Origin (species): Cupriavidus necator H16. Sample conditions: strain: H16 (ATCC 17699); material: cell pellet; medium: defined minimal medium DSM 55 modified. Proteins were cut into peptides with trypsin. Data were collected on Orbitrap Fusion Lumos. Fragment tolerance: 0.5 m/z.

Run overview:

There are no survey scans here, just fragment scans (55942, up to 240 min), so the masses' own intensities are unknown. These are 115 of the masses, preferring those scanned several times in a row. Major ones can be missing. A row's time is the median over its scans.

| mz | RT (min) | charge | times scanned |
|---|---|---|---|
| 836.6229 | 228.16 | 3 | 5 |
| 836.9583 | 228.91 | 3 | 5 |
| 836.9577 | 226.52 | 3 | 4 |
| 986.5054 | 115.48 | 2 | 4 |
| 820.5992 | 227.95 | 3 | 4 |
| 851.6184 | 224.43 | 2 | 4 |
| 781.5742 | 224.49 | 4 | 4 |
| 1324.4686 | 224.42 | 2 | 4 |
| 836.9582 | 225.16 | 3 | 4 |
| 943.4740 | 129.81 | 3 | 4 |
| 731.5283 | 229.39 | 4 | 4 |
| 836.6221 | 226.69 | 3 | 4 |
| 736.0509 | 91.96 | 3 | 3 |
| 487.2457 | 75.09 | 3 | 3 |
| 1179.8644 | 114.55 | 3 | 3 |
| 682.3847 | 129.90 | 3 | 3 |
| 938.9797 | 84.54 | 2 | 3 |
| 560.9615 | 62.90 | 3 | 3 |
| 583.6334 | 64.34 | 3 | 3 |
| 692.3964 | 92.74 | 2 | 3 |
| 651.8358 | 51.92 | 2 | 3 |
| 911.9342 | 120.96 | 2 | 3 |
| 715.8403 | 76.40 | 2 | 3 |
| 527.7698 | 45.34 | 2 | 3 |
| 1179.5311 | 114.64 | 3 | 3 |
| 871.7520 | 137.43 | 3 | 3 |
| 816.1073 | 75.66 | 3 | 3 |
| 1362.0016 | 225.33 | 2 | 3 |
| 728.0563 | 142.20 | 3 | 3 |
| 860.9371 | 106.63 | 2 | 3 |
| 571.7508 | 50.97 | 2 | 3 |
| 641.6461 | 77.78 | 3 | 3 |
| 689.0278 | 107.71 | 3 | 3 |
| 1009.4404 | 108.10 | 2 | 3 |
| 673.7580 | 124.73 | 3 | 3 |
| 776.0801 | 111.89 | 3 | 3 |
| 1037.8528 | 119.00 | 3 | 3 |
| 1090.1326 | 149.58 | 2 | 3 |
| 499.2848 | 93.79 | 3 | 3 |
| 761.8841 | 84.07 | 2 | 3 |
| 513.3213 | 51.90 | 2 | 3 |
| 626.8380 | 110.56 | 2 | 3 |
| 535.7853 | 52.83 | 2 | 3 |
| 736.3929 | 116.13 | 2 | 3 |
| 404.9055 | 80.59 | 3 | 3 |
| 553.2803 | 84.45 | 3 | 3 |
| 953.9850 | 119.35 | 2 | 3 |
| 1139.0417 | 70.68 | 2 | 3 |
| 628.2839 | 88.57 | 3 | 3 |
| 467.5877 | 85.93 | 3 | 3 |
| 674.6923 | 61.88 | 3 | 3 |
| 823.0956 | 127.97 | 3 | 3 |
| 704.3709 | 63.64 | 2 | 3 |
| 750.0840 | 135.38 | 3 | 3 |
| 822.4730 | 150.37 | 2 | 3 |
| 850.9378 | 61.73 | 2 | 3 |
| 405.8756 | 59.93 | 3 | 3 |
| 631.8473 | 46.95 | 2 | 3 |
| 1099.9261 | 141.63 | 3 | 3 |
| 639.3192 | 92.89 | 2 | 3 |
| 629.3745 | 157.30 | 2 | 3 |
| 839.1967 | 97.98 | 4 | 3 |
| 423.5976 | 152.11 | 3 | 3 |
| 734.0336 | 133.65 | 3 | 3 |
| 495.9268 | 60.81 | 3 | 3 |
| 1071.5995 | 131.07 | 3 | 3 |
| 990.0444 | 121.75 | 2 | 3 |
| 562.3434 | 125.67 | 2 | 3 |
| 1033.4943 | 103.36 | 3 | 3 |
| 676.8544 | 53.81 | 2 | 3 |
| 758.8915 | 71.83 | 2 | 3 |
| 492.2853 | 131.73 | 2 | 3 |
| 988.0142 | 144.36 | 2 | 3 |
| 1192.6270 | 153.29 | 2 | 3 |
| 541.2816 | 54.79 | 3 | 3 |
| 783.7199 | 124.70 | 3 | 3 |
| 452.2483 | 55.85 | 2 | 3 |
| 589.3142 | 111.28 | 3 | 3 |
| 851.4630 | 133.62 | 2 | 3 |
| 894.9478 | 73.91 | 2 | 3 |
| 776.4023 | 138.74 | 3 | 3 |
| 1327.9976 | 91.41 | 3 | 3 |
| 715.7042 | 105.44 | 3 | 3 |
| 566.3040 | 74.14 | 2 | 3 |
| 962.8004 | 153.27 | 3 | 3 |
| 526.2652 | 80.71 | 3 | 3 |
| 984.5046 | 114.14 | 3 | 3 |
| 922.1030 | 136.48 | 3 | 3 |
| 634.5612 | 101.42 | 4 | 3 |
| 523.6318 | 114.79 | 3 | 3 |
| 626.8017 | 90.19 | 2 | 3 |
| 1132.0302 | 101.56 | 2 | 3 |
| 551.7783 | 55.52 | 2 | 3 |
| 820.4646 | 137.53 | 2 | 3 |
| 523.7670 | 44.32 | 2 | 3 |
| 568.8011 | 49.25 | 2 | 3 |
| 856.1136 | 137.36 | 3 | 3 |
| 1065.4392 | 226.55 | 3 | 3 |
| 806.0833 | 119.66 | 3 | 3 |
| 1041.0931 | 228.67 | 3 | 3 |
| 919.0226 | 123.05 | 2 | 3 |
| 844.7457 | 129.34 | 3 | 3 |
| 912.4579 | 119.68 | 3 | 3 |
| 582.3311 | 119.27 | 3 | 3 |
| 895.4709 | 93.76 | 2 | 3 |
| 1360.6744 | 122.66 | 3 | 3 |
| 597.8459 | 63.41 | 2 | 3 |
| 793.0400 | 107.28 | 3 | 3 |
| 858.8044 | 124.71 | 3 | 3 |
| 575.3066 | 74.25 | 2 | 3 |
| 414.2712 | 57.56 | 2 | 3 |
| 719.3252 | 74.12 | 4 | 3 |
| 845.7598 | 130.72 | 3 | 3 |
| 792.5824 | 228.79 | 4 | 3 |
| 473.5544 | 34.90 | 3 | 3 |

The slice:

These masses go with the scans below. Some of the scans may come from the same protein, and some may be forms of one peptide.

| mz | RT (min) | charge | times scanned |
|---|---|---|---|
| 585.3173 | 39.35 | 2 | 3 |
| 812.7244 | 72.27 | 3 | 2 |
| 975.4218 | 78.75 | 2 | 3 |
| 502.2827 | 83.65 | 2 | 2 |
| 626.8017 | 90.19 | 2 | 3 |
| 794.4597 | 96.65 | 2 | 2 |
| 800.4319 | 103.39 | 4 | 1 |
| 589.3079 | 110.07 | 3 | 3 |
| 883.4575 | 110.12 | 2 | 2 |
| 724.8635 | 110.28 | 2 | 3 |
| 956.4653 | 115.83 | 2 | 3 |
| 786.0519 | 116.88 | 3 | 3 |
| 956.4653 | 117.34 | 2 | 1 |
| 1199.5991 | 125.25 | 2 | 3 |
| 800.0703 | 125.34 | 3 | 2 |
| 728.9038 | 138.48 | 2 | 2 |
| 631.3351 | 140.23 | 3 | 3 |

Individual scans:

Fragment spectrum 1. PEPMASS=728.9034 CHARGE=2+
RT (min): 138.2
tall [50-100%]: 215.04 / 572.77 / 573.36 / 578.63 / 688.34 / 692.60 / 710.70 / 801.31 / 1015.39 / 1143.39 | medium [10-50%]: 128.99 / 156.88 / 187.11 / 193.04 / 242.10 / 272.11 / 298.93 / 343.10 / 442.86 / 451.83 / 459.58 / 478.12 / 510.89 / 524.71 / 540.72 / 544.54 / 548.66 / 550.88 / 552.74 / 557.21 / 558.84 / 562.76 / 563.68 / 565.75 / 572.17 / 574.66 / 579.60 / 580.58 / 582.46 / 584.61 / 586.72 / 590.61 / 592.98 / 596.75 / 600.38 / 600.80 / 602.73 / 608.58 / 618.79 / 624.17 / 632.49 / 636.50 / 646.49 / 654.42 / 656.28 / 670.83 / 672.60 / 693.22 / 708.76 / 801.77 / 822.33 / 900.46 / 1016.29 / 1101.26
Explained peaks: 187.11 a2, 215.04 b2, 272.11 y2, 442.86 b8(2+), 557.21 b5, 572.17 y10(2+), 573.36 y5, 656.28 b6, 688.34 y6, 801.31 y7, 900.46 y8, 1015.39 y9, 1016.29 y9 13C, 1143.39 y10
Candidate sequences:
#1 DVVKDVLDSLTPR | very high

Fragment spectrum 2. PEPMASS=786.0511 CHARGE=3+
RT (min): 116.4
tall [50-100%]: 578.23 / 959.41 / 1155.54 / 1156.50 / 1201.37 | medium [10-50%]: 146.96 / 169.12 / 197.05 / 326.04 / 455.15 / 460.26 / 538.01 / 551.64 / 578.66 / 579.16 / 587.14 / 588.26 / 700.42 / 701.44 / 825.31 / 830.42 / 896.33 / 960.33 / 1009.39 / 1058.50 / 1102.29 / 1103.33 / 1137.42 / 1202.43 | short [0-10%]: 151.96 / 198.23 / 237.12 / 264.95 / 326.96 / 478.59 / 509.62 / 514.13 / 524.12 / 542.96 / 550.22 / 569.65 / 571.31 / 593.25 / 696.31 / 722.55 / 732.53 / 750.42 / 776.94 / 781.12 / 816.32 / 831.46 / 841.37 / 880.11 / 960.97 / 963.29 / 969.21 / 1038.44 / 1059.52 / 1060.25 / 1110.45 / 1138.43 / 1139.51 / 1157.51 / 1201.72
Explained peaks: 146.96 y1, 460.26 y4, 524.12 b5, 551.64 b10(2+), 571.31 y5-17, 578.23 y10(2+), 588.26 y5, 701.44 y6, 781.12 b7, 830.42 y7, 831.46 y7 13C, 959.41 y8, 960.33 y8 13C, 1058.50 y9, 1059.52 y9 13C, 1102.29 b10, 1103.33 b10 13C, 1155.54 y10, 1156.50 y10 13C, 1201.37 b11
Candidate sequences:
#1 FGGDM(+15.99)KETYGVPVEEIQEAIK | very high

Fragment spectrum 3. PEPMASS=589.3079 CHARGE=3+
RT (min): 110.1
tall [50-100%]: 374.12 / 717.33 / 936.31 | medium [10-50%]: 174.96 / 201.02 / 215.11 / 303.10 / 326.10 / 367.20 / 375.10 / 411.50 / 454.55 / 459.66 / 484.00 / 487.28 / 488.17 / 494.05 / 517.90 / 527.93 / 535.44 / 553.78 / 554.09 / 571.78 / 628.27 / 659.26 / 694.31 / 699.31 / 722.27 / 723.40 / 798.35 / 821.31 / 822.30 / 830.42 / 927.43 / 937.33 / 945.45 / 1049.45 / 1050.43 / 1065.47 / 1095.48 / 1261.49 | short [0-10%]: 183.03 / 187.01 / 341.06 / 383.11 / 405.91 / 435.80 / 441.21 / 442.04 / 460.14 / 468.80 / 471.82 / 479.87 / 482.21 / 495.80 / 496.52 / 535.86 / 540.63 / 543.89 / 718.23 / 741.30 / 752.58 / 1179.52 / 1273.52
Explained peaks: 174.96 y1, 303.10 y3, 374.12 y4, 375.10 y4 13C, 459.66 b9-18(2+), 468.80 b9(2+), 487.28 y5, 694.31 a7, 699.31 y7-18, 717.33 y7, 718.23 y7 13C, 722.27 b7, 723.40 b7 13C, 798.35 y15(2+), 821.31 b8, 830.42 y8, 927.43 y9-18, 936.31 b9, 937.33 b9 13C, 945.45 y9, 1049.45 b10, 1261.49 b12-18
Candidate sequences:
#1 GLEHGDLVDIETIAAGR | very high

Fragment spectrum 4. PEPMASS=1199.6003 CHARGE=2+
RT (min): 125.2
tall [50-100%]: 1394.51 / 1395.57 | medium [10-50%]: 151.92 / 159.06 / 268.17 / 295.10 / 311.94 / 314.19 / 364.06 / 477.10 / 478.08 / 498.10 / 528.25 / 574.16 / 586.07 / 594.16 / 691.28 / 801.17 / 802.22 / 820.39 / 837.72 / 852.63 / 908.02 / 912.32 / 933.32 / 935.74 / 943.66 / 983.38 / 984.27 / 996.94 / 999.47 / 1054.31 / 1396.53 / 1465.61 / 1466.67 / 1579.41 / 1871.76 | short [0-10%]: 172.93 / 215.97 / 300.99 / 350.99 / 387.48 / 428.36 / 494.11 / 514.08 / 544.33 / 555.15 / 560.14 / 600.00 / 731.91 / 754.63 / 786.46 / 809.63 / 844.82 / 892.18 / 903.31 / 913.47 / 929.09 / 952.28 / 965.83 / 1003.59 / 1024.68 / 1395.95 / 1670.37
Explained peaks: 268.17 b3-18, 528.25 b5, 586.07 y5, 691.28 b6, 802.22 b7-18, 820.39 b7, 912.32 y7, 913.47 y7 13C, 933.32 b8, 935.74 y17(2+), 983.38 y8, 1054.31 y9, 1394.51 y13, 1465.61 y14
Candidate sequences:
#1 ITAIEYEIAPGSVAAYYPEANR | high

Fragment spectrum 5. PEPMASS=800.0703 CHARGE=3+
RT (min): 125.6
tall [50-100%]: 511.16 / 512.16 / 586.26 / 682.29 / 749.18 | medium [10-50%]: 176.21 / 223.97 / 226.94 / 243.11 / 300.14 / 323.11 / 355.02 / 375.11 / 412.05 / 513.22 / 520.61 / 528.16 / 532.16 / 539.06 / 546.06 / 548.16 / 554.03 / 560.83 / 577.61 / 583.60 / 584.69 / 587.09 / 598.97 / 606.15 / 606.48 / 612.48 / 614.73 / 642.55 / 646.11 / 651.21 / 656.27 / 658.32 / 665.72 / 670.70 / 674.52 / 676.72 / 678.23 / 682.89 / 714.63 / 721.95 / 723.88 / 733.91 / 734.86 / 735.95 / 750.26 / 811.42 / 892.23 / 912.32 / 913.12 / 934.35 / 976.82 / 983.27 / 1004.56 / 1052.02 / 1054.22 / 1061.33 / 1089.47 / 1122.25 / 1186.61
Same neutral mass as scan 4, in a different charge state and at about the same time. The peaks in common include scan 4's b5, y5, y7, y8 and y9.
Explained peaks: 375.11 y6(2+), 528.16 b5, 586.26 y5, 587.09 y5 13C, 734.86 b15-18(2+), 749.18 y6, 750.26 y6 13C, 912.32 y7, 983.27 y8, 1004.56 b9, 1054.22 y9
Candidate sequences:
#1 ITAIEYEIAPGSVAAYYPEANR | high

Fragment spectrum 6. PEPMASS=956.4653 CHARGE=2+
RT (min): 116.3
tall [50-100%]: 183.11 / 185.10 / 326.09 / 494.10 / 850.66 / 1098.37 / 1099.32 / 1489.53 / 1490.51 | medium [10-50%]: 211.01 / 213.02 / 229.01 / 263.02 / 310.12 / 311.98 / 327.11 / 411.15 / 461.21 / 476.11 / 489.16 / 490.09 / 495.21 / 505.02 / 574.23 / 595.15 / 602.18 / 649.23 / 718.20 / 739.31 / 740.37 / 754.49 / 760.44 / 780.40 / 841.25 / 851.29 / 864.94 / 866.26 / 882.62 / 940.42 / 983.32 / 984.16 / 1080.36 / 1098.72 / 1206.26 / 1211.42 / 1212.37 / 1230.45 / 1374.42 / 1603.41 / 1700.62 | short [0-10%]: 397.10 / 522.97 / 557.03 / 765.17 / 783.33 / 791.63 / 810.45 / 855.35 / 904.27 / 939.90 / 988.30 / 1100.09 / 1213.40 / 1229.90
Explained peaks: 185.10 a2, 213.02 b2, 310.12 b3 or y2, 397.10 y3, 476.11 y4-18, 494.10 y4, 495.21 y4 13C, 595.15 y5, 739.31 y7, 841.25 y15-18(2+), 850.66 y15(2+), 983.32 y9, 984.16 y9 13C, 1080.36 y10-18, 1098.37 y10, 1211.42 y11, 1212.37 y11 13C, 1374.42 y12, 1489.53 y13
Candidate sequences:
#1 LVPLDYIDEDSGTPSYK | very high

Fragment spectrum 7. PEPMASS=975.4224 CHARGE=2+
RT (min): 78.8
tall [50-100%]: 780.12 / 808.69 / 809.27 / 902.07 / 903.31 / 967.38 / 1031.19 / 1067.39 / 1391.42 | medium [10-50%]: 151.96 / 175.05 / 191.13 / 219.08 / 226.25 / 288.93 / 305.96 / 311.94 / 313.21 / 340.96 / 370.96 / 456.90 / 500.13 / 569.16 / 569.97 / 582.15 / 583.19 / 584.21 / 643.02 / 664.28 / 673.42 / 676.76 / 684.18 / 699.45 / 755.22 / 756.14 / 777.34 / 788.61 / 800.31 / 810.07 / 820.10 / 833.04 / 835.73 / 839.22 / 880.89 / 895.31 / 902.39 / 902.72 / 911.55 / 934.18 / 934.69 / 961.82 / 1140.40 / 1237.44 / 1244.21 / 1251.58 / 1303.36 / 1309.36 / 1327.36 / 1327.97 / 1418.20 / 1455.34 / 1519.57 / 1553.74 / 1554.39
Explained peaks: 175.05 y1, 191.13 a2, 219.08 b2, 305.96 a3, 583.19 y5, 684.18 y6, 755.22 y7, 808.69 y14(2+), 820.10 b7, 902.07 y8, 1031.19 y9, 1391.42 y12, 1519.57 y13
Candidate sequences:
#1 FADPQNM(+15.99)VEM(+15.99)ATYGSTR | very high

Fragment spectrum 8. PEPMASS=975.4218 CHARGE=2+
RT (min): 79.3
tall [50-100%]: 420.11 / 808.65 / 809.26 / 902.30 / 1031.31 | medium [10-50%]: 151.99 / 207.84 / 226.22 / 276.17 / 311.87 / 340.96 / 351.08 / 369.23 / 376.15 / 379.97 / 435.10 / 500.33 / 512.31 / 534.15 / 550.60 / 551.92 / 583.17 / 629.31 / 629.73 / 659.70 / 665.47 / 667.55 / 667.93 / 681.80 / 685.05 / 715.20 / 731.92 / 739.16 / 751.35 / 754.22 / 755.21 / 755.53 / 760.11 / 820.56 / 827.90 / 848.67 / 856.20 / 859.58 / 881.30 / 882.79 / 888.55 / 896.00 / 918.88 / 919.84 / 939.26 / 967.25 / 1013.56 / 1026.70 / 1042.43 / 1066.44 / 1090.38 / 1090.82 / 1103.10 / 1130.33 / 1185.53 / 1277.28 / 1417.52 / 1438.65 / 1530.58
The same precursor as scan 7. Shared peaks include scan 7's y5, y8, y9 and y14(2+).
Explained peaks: 276.17 y2, 420.11 y4, 583.17 y5, 751.35 y13-18(2+), 808.65 y14(2+), 902.30 y8, 967.25 p-17(2+), 1031.31 y9, 1130.33 y10, 1277.28 y11, 1530.58 b13
Candidate sequences:
#1 FADPQNM(+15.99)VEM(+15.99)ATYGSTR | very high

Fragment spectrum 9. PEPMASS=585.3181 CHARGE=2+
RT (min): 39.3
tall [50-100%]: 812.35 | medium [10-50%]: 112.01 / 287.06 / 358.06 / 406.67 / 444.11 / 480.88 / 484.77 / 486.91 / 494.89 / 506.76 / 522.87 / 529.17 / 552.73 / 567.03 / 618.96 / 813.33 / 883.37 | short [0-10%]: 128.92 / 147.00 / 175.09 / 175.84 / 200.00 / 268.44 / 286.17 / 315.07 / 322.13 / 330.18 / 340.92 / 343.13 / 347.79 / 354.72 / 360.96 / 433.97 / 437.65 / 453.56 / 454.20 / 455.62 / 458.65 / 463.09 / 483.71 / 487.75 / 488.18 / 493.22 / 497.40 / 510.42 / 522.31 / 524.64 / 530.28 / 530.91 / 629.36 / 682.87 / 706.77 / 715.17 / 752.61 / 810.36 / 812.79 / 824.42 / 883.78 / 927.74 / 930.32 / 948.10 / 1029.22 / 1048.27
Explained peaks: 175.09 y1, 287.06 b3, 330.18 a4, 343.13 y3, 358.06 b4, 406.67 y8(2+), 444.11 y4, 810.36 b9-17, 812.35 y8, 883.37 y9
Candidate sequences:
#1 SAQAPAVTTPAR | very high

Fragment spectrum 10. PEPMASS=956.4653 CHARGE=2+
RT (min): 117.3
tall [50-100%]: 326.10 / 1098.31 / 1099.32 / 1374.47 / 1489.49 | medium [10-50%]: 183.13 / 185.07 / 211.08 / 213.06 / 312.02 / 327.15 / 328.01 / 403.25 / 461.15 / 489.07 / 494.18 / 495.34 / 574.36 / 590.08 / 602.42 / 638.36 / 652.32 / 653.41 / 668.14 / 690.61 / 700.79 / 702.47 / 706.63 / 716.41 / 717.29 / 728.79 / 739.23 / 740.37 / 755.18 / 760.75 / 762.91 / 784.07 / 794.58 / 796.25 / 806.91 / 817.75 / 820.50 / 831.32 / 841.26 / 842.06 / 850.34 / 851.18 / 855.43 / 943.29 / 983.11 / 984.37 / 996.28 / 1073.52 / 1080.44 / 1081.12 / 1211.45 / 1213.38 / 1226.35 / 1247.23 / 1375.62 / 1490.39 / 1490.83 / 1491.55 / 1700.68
The same precursor as scan 6. Recurring here: scan 6's b2, y4, y7, y10, y11, y12, y13 and y15(2+).
Explained peaks: 185.07 a2, 213.06 b2, 494.18 y4, 652.32 y6, 739.23 y7, 796.25 b7-18, 850.34 y15(2+), 1098.31 y10, 1211.45 y11, 1374.47 y12, 1375.62 y12 13C, 1489.49 y13, 1490.39 y13 13C
Candidate sequences:
#1 LVPLDYIDEDSGTPSYK | very high

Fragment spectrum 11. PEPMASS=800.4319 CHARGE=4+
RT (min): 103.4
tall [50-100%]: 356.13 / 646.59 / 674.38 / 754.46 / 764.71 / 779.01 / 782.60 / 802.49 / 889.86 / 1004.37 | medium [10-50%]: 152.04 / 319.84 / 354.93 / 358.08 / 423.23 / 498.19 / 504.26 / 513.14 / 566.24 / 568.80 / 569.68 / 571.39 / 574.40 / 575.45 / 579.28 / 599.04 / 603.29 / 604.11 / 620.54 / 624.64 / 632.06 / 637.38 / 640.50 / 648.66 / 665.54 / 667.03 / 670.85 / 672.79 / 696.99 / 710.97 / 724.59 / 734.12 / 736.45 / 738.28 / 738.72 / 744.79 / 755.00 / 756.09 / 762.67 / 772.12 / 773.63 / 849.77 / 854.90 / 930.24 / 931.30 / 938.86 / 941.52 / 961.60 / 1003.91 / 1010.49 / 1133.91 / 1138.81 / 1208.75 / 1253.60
Explained peaks: no assignments
Candidate sequences: no peptide assigned

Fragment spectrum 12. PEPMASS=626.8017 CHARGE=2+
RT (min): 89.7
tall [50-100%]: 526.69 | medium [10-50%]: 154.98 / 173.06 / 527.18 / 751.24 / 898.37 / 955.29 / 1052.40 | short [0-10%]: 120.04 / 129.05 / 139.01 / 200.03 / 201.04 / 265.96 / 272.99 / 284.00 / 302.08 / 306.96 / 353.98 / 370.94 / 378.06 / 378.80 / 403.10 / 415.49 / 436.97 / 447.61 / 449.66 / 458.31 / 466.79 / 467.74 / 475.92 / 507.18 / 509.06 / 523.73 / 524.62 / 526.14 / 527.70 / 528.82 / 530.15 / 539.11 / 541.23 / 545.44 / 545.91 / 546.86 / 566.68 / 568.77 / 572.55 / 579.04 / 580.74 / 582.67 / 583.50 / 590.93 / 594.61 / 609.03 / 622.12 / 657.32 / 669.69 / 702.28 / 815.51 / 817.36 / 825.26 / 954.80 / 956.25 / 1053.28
Explained peaks: 120.04 imm(F), 173.06 a2, 201.04 b2, 449.66 y7(2+), 507.18 y4, 526.69 y9(2+), 622.12 y5, 751.24 y6, 898.37 y7, 955.29 y8, 956.25 y8 13C, 1052.40 y9, 1053.28 y9 13C
Candidate sequences:
#1 TVPGFEDFNAR | very high

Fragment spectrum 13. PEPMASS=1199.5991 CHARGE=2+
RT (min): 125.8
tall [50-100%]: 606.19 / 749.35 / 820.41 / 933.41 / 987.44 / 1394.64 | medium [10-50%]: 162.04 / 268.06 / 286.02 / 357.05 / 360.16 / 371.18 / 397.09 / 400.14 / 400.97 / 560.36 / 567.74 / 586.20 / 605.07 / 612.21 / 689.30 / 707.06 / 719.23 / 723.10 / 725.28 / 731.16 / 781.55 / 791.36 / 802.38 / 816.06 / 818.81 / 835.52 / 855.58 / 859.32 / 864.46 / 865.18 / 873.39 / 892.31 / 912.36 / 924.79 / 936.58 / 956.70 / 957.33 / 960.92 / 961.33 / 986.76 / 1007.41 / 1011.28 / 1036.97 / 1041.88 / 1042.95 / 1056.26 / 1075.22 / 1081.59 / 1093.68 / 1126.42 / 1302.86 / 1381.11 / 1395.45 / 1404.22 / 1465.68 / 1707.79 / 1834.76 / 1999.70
Same precursor as scan 4. The peaks in common include scan 4's b7, b8, y5, y7, y13 and y14.
Explained peaks: 268.06 b3-18, 286.02 b3, 360.16 y3, 371.18 a4, 586.20 y5, 749.35 y6, 802.38 b7-18, 820.41 b7, 912.36 y7, 933.41 b8, 1394.64 y13, 1395.45 y13 13C, 1465.68 y14, 1707.79 y16
Candidate sequences:
#1 ITAIEYEIAPGSVAAYYPEANR | high

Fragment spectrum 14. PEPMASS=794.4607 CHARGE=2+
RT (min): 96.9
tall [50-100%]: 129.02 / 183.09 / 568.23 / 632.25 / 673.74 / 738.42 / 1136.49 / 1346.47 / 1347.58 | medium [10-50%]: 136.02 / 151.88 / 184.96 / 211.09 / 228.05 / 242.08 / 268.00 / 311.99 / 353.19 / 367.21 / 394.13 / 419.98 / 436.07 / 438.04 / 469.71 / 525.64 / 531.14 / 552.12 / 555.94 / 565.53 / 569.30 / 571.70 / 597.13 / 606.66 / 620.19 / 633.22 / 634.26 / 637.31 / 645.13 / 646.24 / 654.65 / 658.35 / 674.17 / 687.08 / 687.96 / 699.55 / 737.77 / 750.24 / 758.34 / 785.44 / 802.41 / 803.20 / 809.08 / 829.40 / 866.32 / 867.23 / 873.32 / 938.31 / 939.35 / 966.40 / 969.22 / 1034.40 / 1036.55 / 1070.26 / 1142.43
Explained peaks: 129.02 y1-18, 136.02 imm(Y), 242.08 b2, 438.04 y3, 620.19 y5-17, 637.31 y5, 673.74 y12(2+), 738.42 y13(2+), 750.24 y6, 785.44 p-18(2+), 966.40 y8, 1136.49 y10, 1346.47 y12, 1347.58 y12 13C
Candidate sequences:
#1 IKPIGLTDIAQQYK | very high

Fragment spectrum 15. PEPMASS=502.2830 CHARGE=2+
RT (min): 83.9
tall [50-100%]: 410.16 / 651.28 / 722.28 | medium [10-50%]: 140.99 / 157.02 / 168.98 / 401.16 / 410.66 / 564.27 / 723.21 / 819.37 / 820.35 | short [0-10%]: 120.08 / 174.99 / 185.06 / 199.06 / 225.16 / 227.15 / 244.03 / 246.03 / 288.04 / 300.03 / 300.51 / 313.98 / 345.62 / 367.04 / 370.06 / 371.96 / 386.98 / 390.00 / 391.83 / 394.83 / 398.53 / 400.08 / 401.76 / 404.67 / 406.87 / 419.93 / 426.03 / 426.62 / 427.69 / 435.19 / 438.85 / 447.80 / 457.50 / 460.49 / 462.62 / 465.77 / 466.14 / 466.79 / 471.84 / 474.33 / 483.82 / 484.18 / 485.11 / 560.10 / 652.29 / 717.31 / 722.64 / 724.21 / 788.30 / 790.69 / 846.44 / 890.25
Explained peaks: 120.08 imm(F), 157.02 y1-18 or a2, 174.99 y1, 185.06 b2, 401.16 y7-18(2+), 410.16 y7(2+), 435.19 y3, 564.27 y4, 651.28 y5, 652.29 y5 13C, 722.28 y6, 819.37 y7, 820.35 y7 13C
Candidate sequences:
#1 LAPASEFLR | very high

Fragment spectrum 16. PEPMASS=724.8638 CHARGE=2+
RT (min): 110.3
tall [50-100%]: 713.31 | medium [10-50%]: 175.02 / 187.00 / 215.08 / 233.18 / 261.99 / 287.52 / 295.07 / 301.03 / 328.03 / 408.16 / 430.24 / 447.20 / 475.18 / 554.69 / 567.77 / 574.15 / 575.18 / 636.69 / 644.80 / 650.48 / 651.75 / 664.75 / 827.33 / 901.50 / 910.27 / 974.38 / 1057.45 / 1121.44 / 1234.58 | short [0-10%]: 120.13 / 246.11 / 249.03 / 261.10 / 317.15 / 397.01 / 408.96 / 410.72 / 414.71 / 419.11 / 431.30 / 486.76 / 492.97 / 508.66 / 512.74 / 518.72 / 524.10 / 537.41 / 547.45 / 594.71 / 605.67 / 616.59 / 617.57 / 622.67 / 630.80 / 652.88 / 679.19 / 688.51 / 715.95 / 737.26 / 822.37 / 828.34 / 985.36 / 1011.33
Explained peaks: 120.13 imm(F), 175.02 y1, 187.00 a2, 215.08 b2, 246.11 y2, 317.15 y3, 328.03 b3, 414.71 y8(2+), 430.24 y4, 447.20 a4, 475.18 b4, 713.31 y7, 715.95 p-18(2+), 827.33 y8, 828.34 y8 13C, 974.38 y9, 1121.44 y10, 1234.58 y11
Candidate sequences:
#1 DVLFM(+15.99)NPADLAAR | very high

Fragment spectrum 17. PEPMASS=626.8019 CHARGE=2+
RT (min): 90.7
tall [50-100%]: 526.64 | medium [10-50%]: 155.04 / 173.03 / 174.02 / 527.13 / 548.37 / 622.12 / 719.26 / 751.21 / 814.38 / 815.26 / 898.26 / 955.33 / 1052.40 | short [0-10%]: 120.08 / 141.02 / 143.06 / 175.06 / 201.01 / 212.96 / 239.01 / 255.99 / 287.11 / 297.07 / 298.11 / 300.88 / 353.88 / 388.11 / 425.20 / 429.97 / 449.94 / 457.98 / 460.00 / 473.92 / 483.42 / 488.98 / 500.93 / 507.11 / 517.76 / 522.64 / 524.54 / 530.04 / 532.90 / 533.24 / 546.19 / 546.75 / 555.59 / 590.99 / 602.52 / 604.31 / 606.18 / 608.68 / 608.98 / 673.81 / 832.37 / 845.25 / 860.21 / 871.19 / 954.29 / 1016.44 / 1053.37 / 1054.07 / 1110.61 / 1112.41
Same precursor as scan 12. Shared peaks include scan 12's b2, y4, y5, y6, y7, y8, y9 and y9(2+).
Explained peaks: 120.08 imm(F), 173.03 a2, 201.01 b2, 298.11 b3, 507.11 y4, 526.64 y9(2+), 622.12 y5, 751.21 y6, 898.26 y7, 955.33 y8, 1052.40 y9, 1053.37 y9 13C
Candidate sequences:
#1 TVPGFEDFNAR | very high

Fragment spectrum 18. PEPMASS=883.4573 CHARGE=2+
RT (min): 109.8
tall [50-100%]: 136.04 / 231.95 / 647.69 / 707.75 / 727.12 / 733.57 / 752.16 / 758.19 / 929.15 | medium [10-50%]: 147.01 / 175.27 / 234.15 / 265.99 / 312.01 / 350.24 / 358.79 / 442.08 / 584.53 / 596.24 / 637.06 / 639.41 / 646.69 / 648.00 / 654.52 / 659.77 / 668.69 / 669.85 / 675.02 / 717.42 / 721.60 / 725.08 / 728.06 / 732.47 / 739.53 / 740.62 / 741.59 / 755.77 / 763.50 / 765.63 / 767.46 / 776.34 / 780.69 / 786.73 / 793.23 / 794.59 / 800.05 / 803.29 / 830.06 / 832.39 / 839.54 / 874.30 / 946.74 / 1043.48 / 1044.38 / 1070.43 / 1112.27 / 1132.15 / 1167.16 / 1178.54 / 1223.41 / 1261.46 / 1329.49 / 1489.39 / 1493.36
Explained peaks: 231.95 y2, 717.42 y7, 803.29 b8-18, 830.06 y8, 874.30 p-18(2+), 1044.38 y10, 1178.54 b11, 1329.49 y13
Candidate sequences:
#1 GLEHGDLVDIETIAAGR | very high

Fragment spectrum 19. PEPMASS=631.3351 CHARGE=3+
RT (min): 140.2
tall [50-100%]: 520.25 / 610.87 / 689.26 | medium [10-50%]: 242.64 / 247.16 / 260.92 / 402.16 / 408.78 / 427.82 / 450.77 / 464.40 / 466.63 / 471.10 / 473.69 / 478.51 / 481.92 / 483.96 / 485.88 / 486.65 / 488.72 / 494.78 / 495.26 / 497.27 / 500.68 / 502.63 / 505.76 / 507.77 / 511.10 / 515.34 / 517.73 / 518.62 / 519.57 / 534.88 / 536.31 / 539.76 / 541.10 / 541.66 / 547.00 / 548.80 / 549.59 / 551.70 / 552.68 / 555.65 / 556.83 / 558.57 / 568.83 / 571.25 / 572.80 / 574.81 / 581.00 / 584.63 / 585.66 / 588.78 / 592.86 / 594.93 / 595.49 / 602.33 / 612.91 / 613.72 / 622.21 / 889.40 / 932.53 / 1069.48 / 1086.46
Explained peaks: 402.16 y3, 497.27 y4-18, 502.63 y9(2+) or b9(2+), 515.34 y4, 552.68 b10(2+) or y10(2+), 602.33 y5, 689.26 y6 or b13(2+), 889.40 y8 or b8
Candidate sequences:
#1 VPPEFFATNTVSSLLNR | high

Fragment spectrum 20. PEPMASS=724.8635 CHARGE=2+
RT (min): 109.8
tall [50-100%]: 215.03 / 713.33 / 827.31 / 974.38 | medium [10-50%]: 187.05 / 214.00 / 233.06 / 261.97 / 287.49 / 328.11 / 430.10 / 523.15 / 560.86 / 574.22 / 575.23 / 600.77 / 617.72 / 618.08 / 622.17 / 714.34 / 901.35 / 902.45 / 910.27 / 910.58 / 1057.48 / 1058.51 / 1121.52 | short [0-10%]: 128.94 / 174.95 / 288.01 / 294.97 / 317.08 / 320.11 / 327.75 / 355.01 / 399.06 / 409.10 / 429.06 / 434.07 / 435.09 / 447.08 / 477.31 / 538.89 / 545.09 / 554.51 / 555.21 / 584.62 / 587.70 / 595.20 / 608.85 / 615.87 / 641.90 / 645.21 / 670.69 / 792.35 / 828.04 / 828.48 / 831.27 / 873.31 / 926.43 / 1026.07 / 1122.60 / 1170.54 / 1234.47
Same precursor as scan 16. The peaks in common include that scan's y1, y3, y4, y7, y8, y9, y10 and y11.
Explained peaks: 174.95 y1, 187.05 a2, 215.03 b2, 317.08 y3, 328.11 b3, 430.10 y4, 545.09 y5, 608.85 y11-18(2+), 618.08 y11(2+), 622.17 b5, 713.33 y7, 714.34 y7 13C, 827.31 y8, 974.38 y9, 1121.52 y10, 1122.60 y10 13C, 1234.47 y11
Candidate sequences:
#1 DVLFM(+15.99)NPADLAAR | very high

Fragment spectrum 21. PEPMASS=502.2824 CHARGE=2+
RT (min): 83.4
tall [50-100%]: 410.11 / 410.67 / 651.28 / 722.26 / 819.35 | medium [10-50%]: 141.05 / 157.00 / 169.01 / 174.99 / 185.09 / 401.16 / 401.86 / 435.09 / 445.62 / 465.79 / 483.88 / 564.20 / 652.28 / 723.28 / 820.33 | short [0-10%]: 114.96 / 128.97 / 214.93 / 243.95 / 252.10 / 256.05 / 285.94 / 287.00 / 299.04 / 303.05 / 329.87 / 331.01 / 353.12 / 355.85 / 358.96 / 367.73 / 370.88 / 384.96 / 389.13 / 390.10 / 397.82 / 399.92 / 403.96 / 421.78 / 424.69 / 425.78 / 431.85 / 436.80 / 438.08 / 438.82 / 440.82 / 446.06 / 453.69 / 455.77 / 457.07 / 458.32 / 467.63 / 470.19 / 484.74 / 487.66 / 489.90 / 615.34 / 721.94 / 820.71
Same precursor as scan 15. Shared peaks include that scan's b2, y1, y3, y4, y5, y6, y7 and y7(2+).
Explained peaks: 157.00 a2, 174.99 y1, 185.09 b2, 353.12 b4, 401.16 y7-18(2+), 410.11 y7(2+), 435.09 y3, 445.62 y8(2+), 564.20 y4, 651.28 y5, 652.28 y5 13C, 722.26 y6, 723.28 y6 13C, 819.35 y7, 820.33 y7 13C
Candidate sequences:
#1 LAPASEFLR | very high

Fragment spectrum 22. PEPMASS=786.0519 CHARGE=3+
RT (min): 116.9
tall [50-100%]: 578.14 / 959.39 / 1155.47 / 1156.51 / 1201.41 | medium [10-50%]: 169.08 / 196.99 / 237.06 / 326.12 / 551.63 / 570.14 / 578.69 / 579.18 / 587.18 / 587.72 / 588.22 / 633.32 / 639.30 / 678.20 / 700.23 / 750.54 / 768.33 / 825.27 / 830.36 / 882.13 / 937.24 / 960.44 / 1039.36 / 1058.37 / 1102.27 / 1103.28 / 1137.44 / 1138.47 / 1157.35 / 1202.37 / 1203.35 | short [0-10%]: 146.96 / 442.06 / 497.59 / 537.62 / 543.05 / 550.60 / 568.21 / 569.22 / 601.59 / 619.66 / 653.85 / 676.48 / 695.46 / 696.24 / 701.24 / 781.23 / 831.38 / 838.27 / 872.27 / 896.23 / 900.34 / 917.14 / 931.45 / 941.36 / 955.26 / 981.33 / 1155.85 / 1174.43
The same precursor as scan 2. The peaks in common include scan 2's b11, y1, y5, y7, y8, y9, y10 and y10(2+).
Explained peaks: 146.96 y1, 551.63 b10(2+), 578.14 y10(2+), 588.22 y5, 601.59 b11(2+), 781.23 b7, 830.36 y7, 831.38 y7 13C, 882.13 b8, 917.14 y16(2+), 941.36 y8-18, 959.39 y8, 960.44 y8 13C, 981.33 y17-18(2+), 1058.37 y9, 1102.27 b10, 1103.28 b10 13C, 1138.47 y10-17, 1155.47 y10, 1201.41 b11, 1202.37 b11 13C
Candidate sequences:
#1 FGGDM(+15.99)KETYGVPVEEIQEAIK | very high

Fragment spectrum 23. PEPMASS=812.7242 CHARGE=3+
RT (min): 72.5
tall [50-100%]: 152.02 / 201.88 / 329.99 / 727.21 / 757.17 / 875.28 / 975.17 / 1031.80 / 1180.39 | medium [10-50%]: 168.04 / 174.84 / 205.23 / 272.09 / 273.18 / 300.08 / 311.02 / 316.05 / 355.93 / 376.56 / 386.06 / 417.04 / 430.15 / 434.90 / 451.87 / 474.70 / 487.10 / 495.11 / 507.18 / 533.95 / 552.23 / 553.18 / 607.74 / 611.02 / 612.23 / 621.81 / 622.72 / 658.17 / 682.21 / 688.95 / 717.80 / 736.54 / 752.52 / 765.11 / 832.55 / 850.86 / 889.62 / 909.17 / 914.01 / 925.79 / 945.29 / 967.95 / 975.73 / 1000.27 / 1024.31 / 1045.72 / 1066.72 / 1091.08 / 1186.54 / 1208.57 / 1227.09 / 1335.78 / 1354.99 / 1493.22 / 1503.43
Explained peaks: 174.84 y1, 201.88 b2, 273.18 b3, 355.93 b4-18, 487.10 b5, 765.11 y14(2+), 875.28 y16(2+), 925.79 y17(2+), 975.17 y18(2+), 1031.80 y19(2+)
Candidate sequences:
#1 SNATIVTYGM(+15.99)GVTQHNEGTANVR | high

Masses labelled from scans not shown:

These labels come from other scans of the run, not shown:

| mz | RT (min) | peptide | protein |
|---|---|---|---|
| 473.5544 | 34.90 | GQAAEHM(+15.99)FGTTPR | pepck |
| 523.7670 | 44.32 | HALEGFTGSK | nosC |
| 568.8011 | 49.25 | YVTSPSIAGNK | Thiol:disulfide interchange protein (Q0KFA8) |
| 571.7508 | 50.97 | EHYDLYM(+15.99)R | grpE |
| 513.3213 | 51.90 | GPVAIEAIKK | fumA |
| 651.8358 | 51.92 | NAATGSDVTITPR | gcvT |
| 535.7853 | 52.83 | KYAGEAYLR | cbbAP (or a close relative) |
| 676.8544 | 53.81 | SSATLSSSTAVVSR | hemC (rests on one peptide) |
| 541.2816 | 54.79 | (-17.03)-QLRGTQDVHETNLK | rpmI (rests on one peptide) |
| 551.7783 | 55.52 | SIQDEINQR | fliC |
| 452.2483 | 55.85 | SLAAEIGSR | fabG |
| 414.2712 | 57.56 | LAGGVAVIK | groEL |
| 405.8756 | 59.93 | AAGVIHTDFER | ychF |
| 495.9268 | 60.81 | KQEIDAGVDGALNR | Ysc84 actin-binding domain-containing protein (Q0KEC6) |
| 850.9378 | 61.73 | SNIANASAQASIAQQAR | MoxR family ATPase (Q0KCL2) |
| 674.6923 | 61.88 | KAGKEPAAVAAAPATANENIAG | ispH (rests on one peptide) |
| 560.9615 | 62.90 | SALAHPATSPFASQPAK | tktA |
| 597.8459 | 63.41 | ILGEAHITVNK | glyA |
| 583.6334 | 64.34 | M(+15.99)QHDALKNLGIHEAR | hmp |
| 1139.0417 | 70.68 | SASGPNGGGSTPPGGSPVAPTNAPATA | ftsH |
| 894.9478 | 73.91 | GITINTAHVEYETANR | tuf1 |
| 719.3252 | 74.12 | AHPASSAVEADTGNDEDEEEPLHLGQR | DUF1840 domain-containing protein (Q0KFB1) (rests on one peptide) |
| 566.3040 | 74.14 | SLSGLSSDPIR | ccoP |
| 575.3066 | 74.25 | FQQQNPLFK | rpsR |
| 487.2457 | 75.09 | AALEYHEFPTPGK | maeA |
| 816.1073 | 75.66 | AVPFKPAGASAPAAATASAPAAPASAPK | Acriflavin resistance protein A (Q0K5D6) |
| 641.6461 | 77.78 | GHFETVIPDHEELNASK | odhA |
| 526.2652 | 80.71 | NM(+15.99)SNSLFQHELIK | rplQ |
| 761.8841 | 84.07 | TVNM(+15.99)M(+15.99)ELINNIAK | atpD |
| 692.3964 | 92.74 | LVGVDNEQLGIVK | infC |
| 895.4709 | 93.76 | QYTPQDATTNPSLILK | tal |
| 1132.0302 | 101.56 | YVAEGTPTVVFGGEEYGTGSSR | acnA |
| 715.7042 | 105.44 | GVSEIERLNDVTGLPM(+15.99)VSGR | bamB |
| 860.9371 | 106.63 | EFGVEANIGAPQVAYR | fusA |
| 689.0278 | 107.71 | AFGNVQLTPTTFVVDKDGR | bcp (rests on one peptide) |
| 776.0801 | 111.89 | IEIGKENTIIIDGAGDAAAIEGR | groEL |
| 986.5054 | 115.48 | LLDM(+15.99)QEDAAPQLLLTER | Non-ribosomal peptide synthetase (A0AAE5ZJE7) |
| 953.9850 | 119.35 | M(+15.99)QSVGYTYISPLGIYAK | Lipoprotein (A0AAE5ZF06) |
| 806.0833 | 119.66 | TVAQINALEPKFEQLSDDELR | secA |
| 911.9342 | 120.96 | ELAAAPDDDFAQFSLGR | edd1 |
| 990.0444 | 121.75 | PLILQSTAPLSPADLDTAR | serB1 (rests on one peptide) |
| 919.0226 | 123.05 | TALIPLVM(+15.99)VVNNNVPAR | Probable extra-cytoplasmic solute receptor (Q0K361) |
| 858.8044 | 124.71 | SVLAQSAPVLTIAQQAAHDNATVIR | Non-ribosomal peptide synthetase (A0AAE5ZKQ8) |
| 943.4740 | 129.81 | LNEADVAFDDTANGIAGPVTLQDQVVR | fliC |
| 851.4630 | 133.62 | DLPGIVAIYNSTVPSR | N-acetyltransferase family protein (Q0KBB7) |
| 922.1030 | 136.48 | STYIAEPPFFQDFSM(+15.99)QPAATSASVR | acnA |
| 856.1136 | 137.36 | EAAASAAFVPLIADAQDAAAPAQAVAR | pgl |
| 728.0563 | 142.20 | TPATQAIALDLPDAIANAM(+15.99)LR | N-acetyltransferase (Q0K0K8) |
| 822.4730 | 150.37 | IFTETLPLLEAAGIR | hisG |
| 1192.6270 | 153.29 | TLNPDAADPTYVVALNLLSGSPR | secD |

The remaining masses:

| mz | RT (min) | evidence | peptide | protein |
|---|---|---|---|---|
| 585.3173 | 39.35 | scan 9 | SAQAPAVTTPAR | rpoD |
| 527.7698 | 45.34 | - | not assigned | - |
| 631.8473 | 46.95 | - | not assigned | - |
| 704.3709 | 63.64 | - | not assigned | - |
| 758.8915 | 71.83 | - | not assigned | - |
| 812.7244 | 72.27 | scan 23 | SNATIVTYGM(+15.99)GVTQHNEGTANVR | cbbB |
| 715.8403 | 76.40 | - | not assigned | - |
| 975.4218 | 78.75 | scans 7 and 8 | FADPQNM(+15.99)VEM(+15.99)ATYGSTR | cbbB |
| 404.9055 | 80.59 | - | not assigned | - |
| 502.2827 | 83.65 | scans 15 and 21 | LAPASEFLR | cbbB |
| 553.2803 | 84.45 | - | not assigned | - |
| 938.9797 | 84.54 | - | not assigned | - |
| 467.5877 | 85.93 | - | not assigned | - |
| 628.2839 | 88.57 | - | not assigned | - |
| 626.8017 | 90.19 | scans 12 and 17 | TVPGFEDFNAR | cbbB |
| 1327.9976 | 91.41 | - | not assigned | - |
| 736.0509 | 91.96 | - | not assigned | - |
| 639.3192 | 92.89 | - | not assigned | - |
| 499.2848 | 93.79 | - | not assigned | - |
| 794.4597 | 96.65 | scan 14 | IKPIGLTDIAQQYK | fba |
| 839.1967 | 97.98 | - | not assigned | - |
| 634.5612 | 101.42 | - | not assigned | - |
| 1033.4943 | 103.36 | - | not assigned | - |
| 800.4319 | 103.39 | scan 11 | not assigned | - |
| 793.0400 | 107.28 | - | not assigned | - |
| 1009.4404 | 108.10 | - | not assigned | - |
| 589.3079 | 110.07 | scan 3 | GLEHGDLVDIETIAAGR | cbbB |
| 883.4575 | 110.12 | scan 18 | GLEHGDLVDIETIAAGR | cbbB |
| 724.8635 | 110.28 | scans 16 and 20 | DVLFM(+15.99)NPADLAAR | cbbB |
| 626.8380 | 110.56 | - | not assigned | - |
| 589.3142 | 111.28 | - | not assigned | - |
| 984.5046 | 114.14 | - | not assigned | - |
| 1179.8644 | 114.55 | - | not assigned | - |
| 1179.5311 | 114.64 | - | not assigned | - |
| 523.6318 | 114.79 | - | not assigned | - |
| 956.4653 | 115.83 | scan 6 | LVPLDYIDEDSGTPSYK | cbbB |
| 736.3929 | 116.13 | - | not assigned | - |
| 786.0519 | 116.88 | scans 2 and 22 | FGGDM(+15.99)KETYGVPVEEIQEAIK | fba |
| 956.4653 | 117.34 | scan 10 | LVPLDYIDEDSGTPSYK | cbbB |
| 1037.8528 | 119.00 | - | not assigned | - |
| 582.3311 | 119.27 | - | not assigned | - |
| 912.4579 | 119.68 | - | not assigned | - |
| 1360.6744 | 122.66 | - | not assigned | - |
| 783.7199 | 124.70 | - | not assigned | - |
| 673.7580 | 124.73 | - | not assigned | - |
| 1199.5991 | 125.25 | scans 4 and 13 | ITAIEYEIAPGSVAAYYPEANR | cbbB |
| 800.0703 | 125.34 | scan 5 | ITAIEYEIAPGSVAAYYPEANR | cbbB |
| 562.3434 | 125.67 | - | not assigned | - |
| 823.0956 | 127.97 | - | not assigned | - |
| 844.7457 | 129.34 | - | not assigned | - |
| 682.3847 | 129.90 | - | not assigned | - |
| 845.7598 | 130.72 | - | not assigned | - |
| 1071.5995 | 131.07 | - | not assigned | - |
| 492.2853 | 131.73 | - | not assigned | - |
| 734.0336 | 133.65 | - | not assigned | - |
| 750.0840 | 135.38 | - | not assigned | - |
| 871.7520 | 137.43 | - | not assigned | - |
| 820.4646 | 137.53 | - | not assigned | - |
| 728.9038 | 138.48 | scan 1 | DVVKDVLDSLTPR | rpoD |
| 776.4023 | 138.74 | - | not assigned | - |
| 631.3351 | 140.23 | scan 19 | VPPEFFATNTVSSLLNR | cbbB |
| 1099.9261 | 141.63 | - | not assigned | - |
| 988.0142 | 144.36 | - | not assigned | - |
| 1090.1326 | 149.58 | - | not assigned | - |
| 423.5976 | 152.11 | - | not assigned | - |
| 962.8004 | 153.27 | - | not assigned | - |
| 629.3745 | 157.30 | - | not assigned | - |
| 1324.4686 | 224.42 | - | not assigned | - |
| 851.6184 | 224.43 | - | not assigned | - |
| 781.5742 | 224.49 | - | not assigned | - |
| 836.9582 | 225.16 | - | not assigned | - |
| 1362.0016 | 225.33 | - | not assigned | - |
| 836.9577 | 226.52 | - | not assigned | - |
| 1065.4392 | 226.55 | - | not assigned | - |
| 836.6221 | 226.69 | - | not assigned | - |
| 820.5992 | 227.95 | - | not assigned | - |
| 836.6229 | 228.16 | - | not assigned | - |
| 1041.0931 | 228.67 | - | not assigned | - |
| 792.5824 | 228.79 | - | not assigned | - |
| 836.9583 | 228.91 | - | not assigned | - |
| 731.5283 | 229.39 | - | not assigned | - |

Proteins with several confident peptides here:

- Scans 1 and 9: 2 peptides of RNA polymerase sigma factor RpoD (rpoD, A0AAE5ZF55). These scans cover residues 50-61 and 778-790 of its 850 residues.
- Scans 2, 14 and 22: 2 peptides of Fructose-1,6-bisphosphate aldolase (fba, Q0KE54). These scans cover residues 248-268 and 332-345 of its 354 residues.
- Scans 3, 4, 5, 6, 7, 8, 10, 12, 13, 15, 16, 17, 18, 19, 20, 21 and 23: 9 peptides of FdhF/YdeP family oxidoreductase (cbbB, Q0K1F2). These scans cover residues 87-103, 258-274, 357-379, 540-548, 586-596, 671-700 and 707-745 of its 757 residues.